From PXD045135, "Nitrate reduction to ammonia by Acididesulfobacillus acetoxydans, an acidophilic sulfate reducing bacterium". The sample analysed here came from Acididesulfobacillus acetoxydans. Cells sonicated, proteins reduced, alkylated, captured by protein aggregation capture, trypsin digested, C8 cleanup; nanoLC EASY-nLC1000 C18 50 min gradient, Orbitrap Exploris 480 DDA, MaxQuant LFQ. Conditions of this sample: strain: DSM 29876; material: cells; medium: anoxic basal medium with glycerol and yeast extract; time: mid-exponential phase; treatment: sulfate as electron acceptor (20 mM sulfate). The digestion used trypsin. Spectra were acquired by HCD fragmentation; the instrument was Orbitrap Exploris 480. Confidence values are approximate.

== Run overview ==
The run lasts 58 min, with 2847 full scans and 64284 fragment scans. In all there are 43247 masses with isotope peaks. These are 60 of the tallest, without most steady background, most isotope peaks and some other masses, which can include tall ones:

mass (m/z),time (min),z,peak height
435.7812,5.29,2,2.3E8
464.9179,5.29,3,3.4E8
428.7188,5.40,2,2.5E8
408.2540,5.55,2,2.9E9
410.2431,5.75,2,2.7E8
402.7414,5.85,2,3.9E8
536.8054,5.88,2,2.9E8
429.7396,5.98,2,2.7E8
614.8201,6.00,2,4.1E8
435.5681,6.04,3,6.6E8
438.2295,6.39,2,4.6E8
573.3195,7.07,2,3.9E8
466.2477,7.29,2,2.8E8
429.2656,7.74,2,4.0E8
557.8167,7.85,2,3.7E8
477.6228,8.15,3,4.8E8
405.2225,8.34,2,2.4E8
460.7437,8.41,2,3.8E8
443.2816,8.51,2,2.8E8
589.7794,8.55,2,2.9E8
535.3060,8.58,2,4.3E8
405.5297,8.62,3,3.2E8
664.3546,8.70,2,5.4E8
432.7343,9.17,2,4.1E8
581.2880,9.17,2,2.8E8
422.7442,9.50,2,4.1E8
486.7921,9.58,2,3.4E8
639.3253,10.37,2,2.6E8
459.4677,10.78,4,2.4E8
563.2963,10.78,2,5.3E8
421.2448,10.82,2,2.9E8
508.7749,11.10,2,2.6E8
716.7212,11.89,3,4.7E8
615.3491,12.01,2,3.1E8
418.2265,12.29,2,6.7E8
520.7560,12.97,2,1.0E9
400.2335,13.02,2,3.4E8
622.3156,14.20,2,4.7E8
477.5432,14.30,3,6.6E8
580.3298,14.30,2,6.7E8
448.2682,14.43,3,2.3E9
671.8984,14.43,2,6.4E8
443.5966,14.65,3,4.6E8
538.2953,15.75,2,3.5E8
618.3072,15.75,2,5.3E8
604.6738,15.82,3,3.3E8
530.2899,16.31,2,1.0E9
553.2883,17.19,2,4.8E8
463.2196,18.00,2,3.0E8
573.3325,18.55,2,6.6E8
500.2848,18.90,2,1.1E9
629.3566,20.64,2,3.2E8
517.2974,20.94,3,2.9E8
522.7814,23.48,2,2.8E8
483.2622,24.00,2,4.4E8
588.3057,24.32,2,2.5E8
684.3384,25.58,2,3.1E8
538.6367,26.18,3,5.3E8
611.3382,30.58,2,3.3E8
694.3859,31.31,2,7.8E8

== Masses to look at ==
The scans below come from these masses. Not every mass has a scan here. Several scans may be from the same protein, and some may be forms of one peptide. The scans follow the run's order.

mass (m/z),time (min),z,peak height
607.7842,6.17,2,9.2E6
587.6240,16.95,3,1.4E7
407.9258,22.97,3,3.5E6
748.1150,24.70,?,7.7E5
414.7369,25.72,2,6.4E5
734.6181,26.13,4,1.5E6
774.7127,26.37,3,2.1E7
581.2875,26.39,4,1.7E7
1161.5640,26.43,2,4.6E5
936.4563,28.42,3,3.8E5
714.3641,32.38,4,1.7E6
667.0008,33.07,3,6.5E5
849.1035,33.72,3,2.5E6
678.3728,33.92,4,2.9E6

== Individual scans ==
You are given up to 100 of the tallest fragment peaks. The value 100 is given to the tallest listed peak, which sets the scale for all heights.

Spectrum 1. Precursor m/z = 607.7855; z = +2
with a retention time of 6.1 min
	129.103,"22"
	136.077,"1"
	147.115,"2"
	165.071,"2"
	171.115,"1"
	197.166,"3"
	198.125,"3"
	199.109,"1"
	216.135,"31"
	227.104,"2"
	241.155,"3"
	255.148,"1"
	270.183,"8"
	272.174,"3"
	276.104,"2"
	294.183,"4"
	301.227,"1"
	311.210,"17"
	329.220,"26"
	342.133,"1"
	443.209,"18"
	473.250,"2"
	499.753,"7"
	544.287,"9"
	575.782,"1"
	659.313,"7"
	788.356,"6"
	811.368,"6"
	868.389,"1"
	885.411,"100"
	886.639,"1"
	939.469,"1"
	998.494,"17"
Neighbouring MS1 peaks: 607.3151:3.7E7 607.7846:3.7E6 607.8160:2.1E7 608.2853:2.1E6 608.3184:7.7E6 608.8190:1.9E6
First choice: M[Oxidation]QKPMDASYK (90%)
Source protein: Aldehyde dehydrogenase B (DEACI_0771, A0A8S0WW96)
Fragment assignments:
mz,ion
129.103,y1-H2O
136.077,imm(Y)
147.115,y1
276.104,b2
575.782,precursor-CH4SO 2+
811.368,y7
939.469,y8
Probable second peptide in the scan: SKLPEDASNPR (2+), giving b2 216.135, y2 272.174, b3 329.220, y4 473.250, y5 544.287, y6 659.313, y7 788.356, y8 885.411, y9 998.494

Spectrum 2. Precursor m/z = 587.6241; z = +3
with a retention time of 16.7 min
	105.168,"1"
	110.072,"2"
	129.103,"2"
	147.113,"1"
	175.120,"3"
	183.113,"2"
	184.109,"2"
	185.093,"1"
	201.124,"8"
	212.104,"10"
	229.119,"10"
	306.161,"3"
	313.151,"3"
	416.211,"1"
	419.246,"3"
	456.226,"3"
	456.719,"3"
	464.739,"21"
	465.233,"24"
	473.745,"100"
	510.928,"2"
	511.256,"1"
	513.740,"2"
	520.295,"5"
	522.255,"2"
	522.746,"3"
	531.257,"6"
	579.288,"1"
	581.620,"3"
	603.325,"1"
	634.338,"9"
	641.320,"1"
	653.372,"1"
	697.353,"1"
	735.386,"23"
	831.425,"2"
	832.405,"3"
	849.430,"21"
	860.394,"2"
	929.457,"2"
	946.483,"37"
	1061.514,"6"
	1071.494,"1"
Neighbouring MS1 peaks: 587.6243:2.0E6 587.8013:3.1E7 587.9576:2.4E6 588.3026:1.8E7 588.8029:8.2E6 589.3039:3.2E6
First choice: ETHLMMLDHYSQKK (60%)
Source protein: Aldehyde dehydrogenase B (DEACI_0771, A0A8S0WW96), if the peptide is right
Fragment assignments:
mz,ion
110.072,imm(H)
129.103,y1-H2O
147.113,y1
581.620,precursor-H2O 3+
653.372,y5
697.353,y11 2+
Probable second peptide in the scan: IDPNTNTLMR (2+), giving y1 175.120, b2 229.119, y2 306.161, y3 419.246, y4 520.295, y5 634.338, y6 735.386, y7 849.430, y8 946.483

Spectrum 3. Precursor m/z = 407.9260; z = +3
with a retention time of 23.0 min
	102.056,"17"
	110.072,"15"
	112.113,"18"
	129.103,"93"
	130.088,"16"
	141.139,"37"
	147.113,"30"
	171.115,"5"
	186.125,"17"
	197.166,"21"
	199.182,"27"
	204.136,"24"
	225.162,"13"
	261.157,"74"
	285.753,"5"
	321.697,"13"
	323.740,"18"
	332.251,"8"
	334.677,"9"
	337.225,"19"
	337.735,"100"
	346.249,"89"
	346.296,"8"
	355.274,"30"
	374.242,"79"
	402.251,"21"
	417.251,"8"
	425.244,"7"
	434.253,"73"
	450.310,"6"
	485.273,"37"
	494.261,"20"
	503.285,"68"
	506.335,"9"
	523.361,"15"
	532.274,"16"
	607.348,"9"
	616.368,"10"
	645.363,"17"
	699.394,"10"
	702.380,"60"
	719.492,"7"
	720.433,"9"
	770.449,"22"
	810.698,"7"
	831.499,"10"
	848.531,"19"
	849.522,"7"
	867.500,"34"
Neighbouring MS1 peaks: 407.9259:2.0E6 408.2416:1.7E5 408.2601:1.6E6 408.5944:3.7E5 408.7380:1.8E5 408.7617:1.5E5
First choice: KLIPAT[Dehydrated]LELGGK (90%)
Source protein: Aldehyde dehydrogenase B (DEACI_0771, A0A8S0WW96)
Fragment assignments:
mz,ion
102.056,imm(E)
129.103,y1-H2O
130.088,y1-NH3
147.113,y1
171.115,LG internal
186.125,y2-H2O
204.136,y2
225.162,b2-NH3
261.157,y3
355.274,b3
374.242,y4
402.251,precursor-NH3 3+
425.244,y9-H2O 2+
434.253,y9 2+
485.273,y5-H2O
494.261,PAT[Dehydrated]LE internal
503.285,y5
506.335,b5-NH3
523.361,b5
607.348,PAT[Dehydrated]LEL internal
616.368,y6
719.492,b7
770.449,y8
831.499,b8-NH3
848.531,b8
867.500,y9

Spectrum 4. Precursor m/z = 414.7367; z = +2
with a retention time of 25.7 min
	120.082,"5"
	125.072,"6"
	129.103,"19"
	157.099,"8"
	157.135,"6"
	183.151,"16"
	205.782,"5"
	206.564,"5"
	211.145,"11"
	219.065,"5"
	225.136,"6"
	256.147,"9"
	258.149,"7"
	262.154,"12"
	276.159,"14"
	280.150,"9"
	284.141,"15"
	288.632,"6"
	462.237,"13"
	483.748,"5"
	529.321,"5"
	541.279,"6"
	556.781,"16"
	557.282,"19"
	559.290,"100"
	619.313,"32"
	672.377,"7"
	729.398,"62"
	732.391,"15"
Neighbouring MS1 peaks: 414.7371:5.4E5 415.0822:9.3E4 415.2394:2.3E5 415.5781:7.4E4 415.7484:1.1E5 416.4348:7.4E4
First choice: VGLPWEK (99%)
Source protein: Aldehyde dehydrogenase B (DEACI_0771, A0A8S0WW96)
Fragment assignments:
mz,ion
129.103,a2
157.099,b2
183.151,LP-CO internal
211.145,LP internal
256.147,PW-CO internal
258.149,y2-H2O
276.159,y2
280.150,y4 2+
284.141,PW internal
462.237,y3
541.279,y4-H2O
559.290,y4
672.377,y5
729.398,y6

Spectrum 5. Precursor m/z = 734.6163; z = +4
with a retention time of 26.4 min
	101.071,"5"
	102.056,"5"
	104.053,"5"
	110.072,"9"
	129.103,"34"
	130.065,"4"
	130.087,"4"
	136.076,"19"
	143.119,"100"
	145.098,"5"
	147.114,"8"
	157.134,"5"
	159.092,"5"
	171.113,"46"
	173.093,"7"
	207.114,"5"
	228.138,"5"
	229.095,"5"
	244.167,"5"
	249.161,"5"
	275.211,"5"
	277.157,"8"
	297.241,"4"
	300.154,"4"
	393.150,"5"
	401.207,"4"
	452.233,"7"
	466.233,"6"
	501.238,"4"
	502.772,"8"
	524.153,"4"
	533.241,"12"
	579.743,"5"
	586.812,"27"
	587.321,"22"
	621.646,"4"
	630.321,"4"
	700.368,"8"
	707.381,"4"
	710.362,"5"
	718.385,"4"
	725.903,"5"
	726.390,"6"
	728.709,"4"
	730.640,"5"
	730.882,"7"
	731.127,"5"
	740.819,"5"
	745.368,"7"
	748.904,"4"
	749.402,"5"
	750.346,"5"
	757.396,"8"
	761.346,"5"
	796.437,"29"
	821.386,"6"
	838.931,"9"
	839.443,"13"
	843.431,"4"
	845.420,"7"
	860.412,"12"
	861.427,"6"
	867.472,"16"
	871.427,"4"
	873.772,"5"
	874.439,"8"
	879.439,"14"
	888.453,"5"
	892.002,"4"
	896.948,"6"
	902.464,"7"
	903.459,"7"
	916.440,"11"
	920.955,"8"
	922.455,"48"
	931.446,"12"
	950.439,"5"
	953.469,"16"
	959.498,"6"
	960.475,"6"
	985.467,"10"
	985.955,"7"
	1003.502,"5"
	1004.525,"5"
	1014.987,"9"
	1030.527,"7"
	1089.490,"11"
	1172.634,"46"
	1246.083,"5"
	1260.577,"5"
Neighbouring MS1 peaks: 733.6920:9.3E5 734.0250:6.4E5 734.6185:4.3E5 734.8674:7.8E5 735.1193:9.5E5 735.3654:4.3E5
First choice: AVETGRMWVNDYNNLPAHAPFGGYKK (99%)
Source protein: Aldehyde dehydrogenase B (DEACI_0771, A0A8S0WW96)
Fragment assignments:
mz,ion
102.056,imm(E)
104.053,imm(M)
110.072,imm(H)
129.103,y1-H2O
130.087,y1-NH3
136.076,imm(Y)
143.119,a2
147.114,y1
159.092,imm(W)
171.113,b2
229.095,NN internal
275.211,y2
300.154,b3
401.207,b4
466.233,b8 2+
502.772,y9 2+
586.812,y11 2+
700.368,y13 2+
745.368,b7
757.396,y14 2+
796.437,y7
838.931,y15 2+
867.472,y8
879.439,y23 3+
903.459,a8
922.455,y24 3+
931.446,b8
953.469,y17 2+
1004.525,y9
1030.527,b9
1172.634,y11

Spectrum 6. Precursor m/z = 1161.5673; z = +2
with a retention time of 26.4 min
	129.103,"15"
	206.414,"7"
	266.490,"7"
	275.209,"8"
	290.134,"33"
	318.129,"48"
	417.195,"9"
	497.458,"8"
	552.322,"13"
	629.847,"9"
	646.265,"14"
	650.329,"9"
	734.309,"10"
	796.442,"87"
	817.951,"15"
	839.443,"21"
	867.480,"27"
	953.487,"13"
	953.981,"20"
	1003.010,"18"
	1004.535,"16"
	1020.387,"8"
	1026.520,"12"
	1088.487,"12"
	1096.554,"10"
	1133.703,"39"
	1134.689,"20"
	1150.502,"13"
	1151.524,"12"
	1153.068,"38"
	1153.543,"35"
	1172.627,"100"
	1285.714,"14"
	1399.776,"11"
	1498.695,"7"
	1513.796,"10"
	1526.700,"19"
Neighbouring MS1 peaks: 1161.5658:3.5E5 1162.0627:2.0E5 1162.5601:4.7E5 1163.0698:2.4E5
Against scan 5, this peptide measures about 613.32 Da lighter. Shared peaks include that scan's y2, y7, y8, y9, y11 and y17 2+. Shifted by that mass: that scan's b8 to 318.129 (b2 here).
First choice: MWVNDYNNLPAHAPFGGYKK (99%)
Source protein: Aldehyde dehydrogenase B (DEACI_0771, A0A8S0WW96)
Fragment assignments:
mz,ion
129.103,y1-H2O
275.209,y2
290.134,a2
318.129,b2
417.195,b3
552.322,y5
646.265,b5
650.329,PFGGYK internal
796.442,y7
867.480,y8
953.487,y17 2+
953.981,y17 2+ 13C
1003.010,y18 2+
1004.535,y9
1020.387,b8-NH3
1150.502,b9
1153.068,precursor-NH3 2+
1172.627,y11
1285.714,y12
1399.776,y13
1498.695,a13
1513.796,y14
1526.700,b13

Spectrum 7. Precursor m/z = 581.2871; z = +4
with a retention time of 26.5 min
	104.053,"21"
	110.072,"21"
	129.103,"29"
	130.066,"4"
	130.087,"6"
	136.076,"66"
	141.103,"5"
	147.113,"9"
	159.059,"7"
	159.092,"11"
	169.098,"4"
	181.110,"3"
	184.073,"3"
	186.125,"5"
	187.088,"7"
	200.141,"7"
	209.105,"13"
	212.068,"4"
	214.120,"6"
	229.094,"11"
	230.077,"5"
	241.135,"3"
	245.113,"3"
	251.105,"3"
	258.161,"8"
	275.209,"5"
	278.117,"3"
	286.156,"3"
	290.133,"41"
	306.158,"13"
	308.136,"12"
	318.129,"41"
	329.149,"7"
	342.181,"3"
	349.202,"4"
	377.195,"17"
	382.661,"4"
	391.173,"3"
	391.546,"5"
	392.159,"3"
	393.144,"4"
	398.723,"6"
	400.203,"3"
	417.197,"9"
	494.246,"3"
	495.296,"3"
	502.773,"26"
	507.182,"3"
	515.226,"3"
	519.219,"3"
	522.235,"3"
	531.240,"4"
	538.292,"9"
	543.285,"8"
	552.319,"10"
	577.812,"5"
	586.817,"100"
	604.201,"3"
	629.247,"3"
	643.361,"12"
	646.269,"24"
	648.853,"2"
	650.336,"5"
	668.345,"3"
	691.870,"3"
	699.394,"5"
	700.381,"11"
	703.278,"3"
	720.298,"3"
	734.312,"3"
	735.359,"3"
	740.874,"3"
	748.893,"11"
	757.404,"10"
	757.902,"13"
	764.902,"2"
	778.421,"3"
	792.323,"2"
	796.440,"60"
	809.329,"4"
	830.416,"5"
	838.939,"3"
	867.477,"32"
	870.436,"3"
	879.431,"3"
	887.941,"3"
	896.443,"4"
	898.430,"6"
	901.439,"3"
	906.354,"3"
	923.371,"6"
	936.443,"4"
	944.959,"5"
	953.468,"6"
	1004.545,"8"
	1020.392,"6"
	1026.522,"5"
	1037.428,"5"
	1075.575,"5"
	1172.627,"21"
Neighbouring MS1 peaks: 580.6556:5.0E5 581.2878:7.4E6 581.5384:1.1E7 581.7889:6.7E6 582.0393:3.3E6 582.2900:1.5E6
Same neutral mass as scan 6, at another charge and at about the same time. The peaks in common include that scan's b5, y2, y5, y7, y8, y9, y11 and y17 2+.
First choice: MWVNDYNNLPAHAPFGGYKK (99%)
Source protein: Aldehyde dehydrogenase B (DEACI_0771, A0A8S0WW96)
Fragment assignments:
mz,ion
104.053,imm(M)
110.072,imm(H)
129.103,y1-H2O
130.087,y1-NH3
136.076,imm(Y)
141.103,PA-CO internal
147.113,y1
159.092,imm(W)
169.098,PA internal
181.110,AH-CO internal
186.125,VN-CO internal
209.105,AH internal
214.120,VN internal
229.094,NN internal
230.077,ND internal
258.161,WV-CO internal
275.209,y2
278.117,YN internal
286.156,WV internal
290.133,a2
306.158,PAH internal
318.129,b2
329.149,VND internal
342.181,NNL internal
377.195,PAHA internal
391.546,y11 3+
392.159,YNN internal
393.144,NDY internal
398.723,y7 2+
400.203,WVN internal
417.197,b3
495.296,y4
502.773,y9 2+
515.226,WVND internal
522.235,PFGGY internal
531.240,b4
538.292,y10 2+
552.319,y5
586.817,y11 2+
629.247,b5-NH3
643.361,y12 2+
646.269,b5
650.336,PFGGYK internal
691.870,y13-NH3 2+
700.381,y13 2+
748.893,y14-NH3 2+
757.404,y14 2+
757.902,y14 2+ 13C
796.440,y7
809.329,b6
830.416,y15-NH3 2+
838.939,y15 2+
867.477,y8
887.941,y16-NH3 2+
896.443,y16 2+
906.354,b7-NH3
923.371,b7
944.959,y17-NH3 2+
953.468,y17 2+
1004.545,y9
1020.392,b8-NH3
1037.428,b8
1075.575,y10
1172.627,y11

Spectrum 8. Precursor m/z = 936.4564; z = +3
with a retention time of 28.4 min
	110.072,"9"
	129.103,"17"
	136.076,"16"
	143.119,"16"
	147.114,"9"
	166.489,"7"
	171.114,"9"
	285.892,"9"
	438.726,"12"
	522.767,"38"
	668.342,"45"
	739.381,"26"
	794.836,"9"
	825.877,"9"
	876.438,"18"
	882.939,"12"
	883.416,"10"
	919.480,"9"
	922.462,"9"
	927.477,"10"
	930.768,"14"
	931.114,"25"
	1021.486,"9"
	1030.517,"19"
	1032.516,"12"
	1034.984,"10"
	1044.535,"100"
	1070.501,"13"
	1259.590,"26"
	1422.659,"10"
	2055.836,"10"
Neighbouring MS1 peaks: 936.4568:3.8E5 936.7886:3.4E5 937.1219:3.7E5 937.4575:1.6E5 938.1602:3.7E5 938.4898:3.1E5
Compared with scan 5, this peptide measures about 128.09 Da lighter. Shared peaks include that scan's b2, b9 and y1. Shifted by that mass, divided by the ion's charge: scan 5's y7 to 668.342 (y6 here), y8 to 739.381 (y7 here), y9 to 876.438 (y8 here), y9 2+ to 438.726 (y8 2+ here), y11 to 1044.535 (y10 here).
First choice: AVETGRMWVNDYNNLPAHAPFGGYK (90%)
Source protein: Aldehyde dehydrogenase B (DEACI_0771, A0A8S0WW96)
Fragment assignments:
mz,ion
110.072,imm(H)
129.103,y1-H2O
136.076,imm(Y)
143.119,a2
147.114,y1
171.114,b2
438.726,y8 2+
522.767,y10 2+
668.342,y6
739.381,y7
825.877,b14 2+
876.438,y8
930.768,precursor-NH3 3+
1030.517,b9
1034.984,b18 2+
1044.535,y10
1070.501,b19 2+
1259.590,b11
1422.659,b12

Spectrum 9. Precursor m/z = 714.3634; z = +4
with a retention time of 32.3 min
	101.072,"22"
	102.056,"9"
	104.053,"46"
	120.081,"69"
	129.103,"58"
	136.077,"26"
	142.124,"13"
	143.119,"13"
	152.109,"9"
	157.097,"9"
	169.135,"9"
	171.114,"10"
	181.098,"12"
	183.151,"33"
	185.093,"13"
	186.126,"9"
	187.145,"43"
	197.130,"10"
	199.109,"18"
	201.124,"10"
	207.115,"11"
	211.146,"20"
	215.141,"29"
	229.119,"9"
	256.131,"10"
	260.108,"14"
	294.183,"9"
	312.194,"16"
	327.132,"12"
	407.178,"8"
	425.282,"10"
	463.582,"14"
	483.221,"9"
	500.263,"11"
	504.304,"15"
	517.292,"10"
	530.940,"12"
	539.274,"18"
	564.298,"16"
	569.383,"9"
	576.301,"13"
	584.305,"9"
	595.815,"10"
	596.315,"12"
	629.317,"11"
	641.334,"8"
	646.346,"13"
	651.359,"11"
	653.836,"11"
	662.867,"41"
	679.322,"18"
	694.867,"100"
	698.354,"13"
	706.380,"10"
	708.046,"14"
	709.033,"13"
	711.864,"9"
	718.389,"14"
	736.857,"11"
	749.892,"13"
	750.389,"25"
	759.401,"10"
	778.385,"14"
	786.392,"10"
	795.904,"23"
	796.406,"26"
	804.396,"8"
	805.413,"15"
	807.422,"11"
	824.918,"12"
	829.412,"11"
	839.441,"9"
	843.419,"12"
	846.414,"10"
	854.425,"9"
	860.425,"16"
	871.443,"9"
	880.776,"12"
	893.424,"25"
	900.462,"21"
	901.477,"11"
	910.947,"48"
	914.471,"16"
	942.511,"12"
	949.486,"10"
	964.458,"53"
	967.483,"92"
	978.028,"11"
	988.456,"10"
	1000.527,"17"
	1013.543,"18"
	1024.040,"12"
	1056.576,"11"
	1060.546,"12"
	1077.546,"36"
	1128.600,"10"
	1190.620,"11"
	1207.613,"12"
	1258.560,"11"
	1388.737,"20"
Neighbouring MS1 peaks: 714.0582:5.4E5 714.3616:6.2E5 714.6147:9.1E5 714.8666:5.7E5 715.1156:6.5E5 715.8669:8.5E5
First choice: LTNNGLDKGFFMQPTILADVDNKM[Oxidation]R (99%)
Source protein: Aldehyde dehydrogenase B (DEACI_0771, A0A8S0WW96)
Fragment assignments:
mz,ion
101.072,imm(Q)
104.053,imm(M)
120.081,imm(F)
187.145,a2
197.130,b2-H2O
215.141,b2
294.183,PTI-H2O internal
312.194,PTI internal
407.178,FMQ internal
425.282,PTIL internal
463.582,y12 3+
483.221,b5-NH3
539.274,y9 2+
564.298,y4
595.815,y10 2+
596.315,b6-NH3
646.346,y11 2+
662.867,y12-CH4SO 2+
679.322,y5
694.867,y12 2+
749.892,y13-H2O 2+
750.389,y13-NH3 2+
778.385,y6
839.441,b8-NH3
880.776,y23 3+
893.424,y7
900.462,y8-CH4SO
914.471,y24 3+
964.458,y8
1013.543,y9-CH4SO
1060.546,b10
1077.546,y9
1190.620,y10
1207.613,b11
1388.737,y12

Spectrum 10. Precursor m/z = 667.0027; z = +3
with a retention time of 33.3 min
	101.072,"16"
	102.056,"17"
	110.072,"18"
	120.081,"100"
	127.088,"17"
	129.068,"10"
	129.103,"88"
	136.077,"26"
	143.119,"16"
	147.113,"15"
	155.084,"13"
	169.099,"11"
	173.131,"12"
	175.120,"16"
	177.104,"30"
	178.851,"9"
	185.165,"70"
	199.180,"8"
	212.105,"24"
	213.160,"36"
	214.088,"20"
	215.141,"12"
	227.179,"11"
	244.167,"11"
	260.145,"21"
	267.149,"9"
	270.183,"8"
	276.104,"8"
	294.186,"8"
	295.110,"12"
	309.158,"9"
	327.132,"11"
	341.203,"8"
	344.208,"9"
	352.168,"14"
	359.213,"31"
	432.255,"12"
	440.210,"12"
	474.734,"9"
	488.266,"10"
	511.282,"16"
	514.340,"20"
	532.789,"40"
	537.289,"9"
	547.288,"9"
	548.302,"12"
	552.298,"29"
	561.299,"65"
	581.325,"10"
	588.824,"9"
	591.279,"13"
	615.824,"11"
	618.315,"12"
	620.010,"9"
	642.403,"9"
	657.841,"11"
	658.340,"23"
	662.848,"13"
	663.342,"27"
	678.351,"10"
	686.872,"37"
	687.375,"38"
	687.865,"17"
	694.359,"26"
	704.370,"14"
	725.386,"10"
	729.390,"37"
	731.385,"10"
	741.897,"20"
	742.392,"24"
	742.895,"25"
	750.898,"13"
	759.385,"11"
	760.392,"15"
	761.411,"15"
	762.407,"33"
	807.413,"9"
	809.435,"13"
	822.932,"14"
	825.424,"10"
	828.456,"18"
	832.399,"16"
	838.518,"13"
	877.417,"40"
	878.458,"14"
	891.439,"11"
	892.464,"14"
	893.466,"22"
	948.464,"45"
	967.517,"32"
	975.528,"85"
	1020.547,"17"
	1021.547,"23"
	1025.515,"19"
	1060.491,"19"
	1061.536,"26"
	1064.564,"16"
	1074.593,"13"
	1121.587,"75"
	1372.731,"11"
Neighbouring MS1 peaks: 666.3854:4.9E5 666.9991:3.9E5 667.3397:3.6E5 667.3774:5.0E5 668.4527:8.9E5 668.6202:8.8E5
First choice: GFFM[Oxidation]QPTILADVDNKMR (99%)
Source protein: Aldehyde dehydrogenase B (DEACI_0771, A0A8S0WW96)
Fragment assignments:
mz,ion
101.072,imm(Q)
120.081,imm(F)
175.120,y1
177.104,a2
352.168,b3
474.734,y8 2+
548.302,y4
678.351,y12-NH3 2+
686.872,y12 2+
687.375,y12 2+ 13C
741.897,y13-H2O 2+
742.392,y13-NH3 2+
742.895,y13-NH3 2+ 13C
750.898,y13 2+
762.407,y6
877.417,y7
948.464,y8
1061.536,y9
1372.731,y12
Probable second peptide in the scan: LVGPGTDLSFSIK (2+), giving y1 147.113, b2 213.160, b3 270.183, y9 967.517, y10 1064.564, y11 1121.587

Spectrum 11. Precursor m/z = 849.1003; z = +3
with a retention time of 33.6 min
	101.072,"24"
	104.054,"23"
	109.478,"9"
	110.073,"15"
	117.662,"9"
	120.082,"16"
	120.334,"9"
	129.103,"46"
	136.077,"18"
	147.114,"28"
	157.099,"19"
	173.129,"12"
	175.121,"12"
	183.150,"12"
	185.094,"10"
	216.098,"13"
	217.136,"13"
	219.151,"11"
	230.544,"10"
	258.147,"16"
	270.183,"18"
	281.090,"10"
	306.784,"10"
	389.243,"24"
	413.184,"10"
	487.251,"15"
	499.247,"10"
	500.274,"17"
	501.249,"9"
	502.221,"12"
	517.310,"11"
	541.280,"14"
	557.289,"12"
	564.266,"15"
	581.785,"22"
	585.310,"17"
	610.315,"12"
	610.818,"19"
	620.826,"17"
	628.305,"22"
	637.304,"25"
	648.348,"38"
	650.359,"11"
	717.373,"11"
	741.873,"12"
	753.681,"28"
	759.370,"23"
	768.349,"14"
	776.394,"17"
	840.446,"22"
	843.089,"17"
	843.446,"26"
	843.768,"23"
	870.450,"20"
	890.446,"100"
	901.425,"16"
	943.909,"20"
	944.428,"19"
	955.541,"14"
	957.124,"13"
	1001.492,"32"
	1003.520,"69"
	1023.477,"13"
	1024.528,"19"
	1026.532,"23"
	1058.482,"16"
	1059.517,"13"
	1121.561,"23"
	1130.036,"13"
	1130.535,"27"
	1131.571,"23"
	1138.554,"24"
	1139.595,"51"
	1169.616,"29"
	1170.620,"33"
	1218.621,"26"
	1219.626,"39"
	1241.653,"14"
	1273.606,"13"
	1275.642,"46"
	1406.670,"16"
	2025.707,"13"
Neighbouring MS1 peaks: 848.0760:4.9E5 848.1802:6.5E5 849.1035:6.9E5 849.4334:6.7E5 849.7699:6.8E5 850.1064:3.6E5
First choice: VGLPWEKDTLMGSQINQMQLEK (99%)
Source protein: Aldehyde dehydrogenase B (DEACI_0771, A0A8S0WW96)
Fragment assignments:
mz,ion
101.072,imm(Q)
104.054,imm(M)
129.103,a2
147.114,y1
157.099,b2
216.098,SQ internal
258.147,y2-H2O
270.183,b3
389.243,y3
413.184,PWE internal
500.274,y4-NH3
501.249,QMQL internal
541.280,PWEK internal
557.289,y9-H2O 2+
648.348,y5
759.370,y6-NH3
776.394,y6
843.089,precursor-H2O 3+
890.446,y7
1003.520,y8
1026.532,b9
1130.036,y19-NH3 2+
1130.535,y19-NH3 2+ 13C
1131.571,y9
1138.554,y19 2+
1139.595,b10
1218.621,y10
1219.626,y10 13C
1275.642,y11
1406.670,y12

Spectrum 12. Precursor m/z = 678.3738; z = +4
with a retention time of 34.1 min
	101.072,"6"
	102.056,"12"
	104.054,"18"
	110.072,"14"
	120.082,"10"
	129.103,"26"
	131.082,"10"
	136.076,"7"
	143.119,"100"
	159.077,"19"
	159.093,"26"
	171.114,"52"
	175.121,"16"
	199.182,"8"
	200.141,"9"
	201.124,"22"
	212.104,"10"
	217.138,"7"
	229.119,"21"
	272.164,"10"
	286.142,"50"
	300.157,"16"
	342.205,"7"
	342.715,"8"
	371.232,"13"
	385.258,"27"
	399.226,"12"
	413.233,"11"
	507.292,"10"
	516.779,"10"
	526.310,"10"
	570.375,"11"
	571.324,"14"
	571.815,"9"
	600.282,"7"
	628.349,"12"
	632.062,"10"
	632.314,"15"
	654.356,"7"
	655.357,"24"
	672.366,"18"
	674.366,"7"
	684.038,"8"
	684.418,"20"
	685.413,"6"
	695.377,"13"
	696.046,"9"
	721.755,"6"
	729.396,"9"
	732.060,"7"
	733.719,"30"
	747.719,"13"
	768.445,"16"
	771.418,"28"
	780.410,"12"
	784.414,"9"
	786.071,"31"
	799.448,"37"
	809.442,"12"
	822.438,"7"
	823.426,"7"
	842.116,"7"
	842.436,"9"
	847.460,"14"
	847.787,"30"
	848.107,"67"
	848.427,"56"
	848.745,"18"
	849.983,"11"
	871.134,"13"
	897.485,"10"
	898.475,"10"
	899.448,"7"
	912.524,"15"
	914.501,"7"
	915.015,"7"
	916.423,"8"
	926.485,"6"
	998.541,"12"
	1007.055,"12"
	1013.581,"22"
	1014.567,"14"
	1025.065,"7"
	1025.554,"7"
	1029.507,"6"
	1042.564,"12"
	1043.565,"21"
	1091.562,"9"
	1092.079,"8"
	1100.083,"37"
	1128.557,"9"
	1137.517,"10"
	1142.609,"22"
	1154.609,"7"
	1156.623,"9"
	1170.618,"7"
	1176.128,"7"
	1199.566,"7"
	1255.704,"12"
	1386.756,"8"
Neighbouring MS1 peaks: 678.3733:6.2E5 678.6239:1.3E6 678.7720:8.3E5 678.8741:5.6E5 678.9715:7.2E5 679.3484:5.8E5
First choice: VADLIDANAEKLAMIETLDNGKPIR (99%)
Source protein: Aldehyde dehydrogenase B (DEACI_0771, A0A8S0WW96)
Fragment assignments:
mz,ion
102.056,imm(E)
104.054,imm(M)
143.119,a2
171.114,b2
175.121,y1
201.124,DL-CO internal
229.119,DL internal
286.142,b3
300.157,ADL internal
342.205,DLI internal
342.715,y6 2+
371.232,a4
385.258,y3
399.226,b4
507.292,y9 2+
570.375,y5
571.815,y10 2+
628.349,y11 2+
654.356,b13-NH3 2+
684.418,y6
695.377,y19 3+
729.396,y13 2+
733.719,y20 3+
771.418,y21 3+
799.448,y7
847.460,y23 3+
849.983,y15 2+
871.134,y24 3+
912.524,y8
914.501,y16 2+
998.541,y18-NH3 2+
1007.055,y18 2+
1013.581,y9
1042.564,y19 2+
1091.562,y20-NH3 2+
1100.083,y20 2+
1142.609,y10
1154.609,b22-H2O 2+
1156.623,y21 2+
1255.704,y11
1386.756,y12
Probable second peptide in the scan: SALPNSEILIHQPLIGGHGLSGQATEIEIHTR (5+), giving b2 159.077, b3 272.164, y4 526.310, y5 655.357, y6 768.445, y7 897.485

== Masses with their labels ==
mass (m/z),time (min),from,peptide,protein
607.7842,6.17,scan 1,M[Oxidation]QKPMDASYK,Aldehyde dehydrogenase B (A0A8S0WW96)
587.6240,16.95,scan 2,ETHLMMLDHYSQKK (uncertain),"Aldehyde dehydrogenase B (A0A8S0WW96), if the peptide is right"
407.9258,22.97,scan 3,KLIPAT[Dehydrated]LELGGK,Aldehyde dehydrogenase B (A0A8S0WW96)
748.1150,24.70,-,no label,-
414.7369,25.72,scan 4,VGLPWEK,Aldehyde dehydrogenase B (A0A8S0WW96)
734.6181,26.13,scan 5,AVETGRMWVNDYNNLPAHAPFGGYKK,Aldehyde dehydrogenase B (A0A8S0WW96)
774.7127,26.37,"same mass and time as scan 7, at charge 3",MWVNDYNNLPAHAPFGGYKK,Aldehyde dehydrogenase B (A0A8S0WW96)
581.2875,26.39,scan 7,MWVNDYNNLPAHAPFGGYKK,Aldehyde dehydrogenase B (A0A8S0WW96)
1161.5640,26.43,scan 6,MWVNDYNNLPAHAPFGGYKK,Aldehyde dehydrogenase B (A0A8S0WW96)
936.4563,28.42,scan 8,AVETGRMWVNDYNNLPAHAPFGGYK,Aldehyde dehydrogenase B (A0A8S0WW96)
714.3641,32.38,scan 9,LTNNGLDKGFFMQPTILADVDNKM[Oxidation]R,Aldehyde dehydrogenase B (A0A8S0WW96)
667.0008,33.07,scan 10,GFFM[Oxidation]QPTILADVDNKMR,Aldehyde dehydrogenase B (A0A8S0WW96)
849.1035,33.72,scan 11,VGLPWEKDTLMGSQINQMQLEK,Aldehyde dehydrogenase B (A0A8S0WW96)
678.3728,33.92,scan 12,VADLIDANAEKLAMIETLDNGKPIR,Aldehyde dehydrogenase B (A0A8S0WW96)

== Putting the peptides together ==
- Scans 1, 3, 4, 5, 6, 7, 8, 9, 10, 11 and 12: 10 peptides of Aldehyde dehydrogenase B (DEACI_0771, A0A8S0WW96). These scans cover residues 1-10, 77-101, 245-256, 315-336, 358-382 and 433-458 of its 491 residues. Scan 2 may belong here too.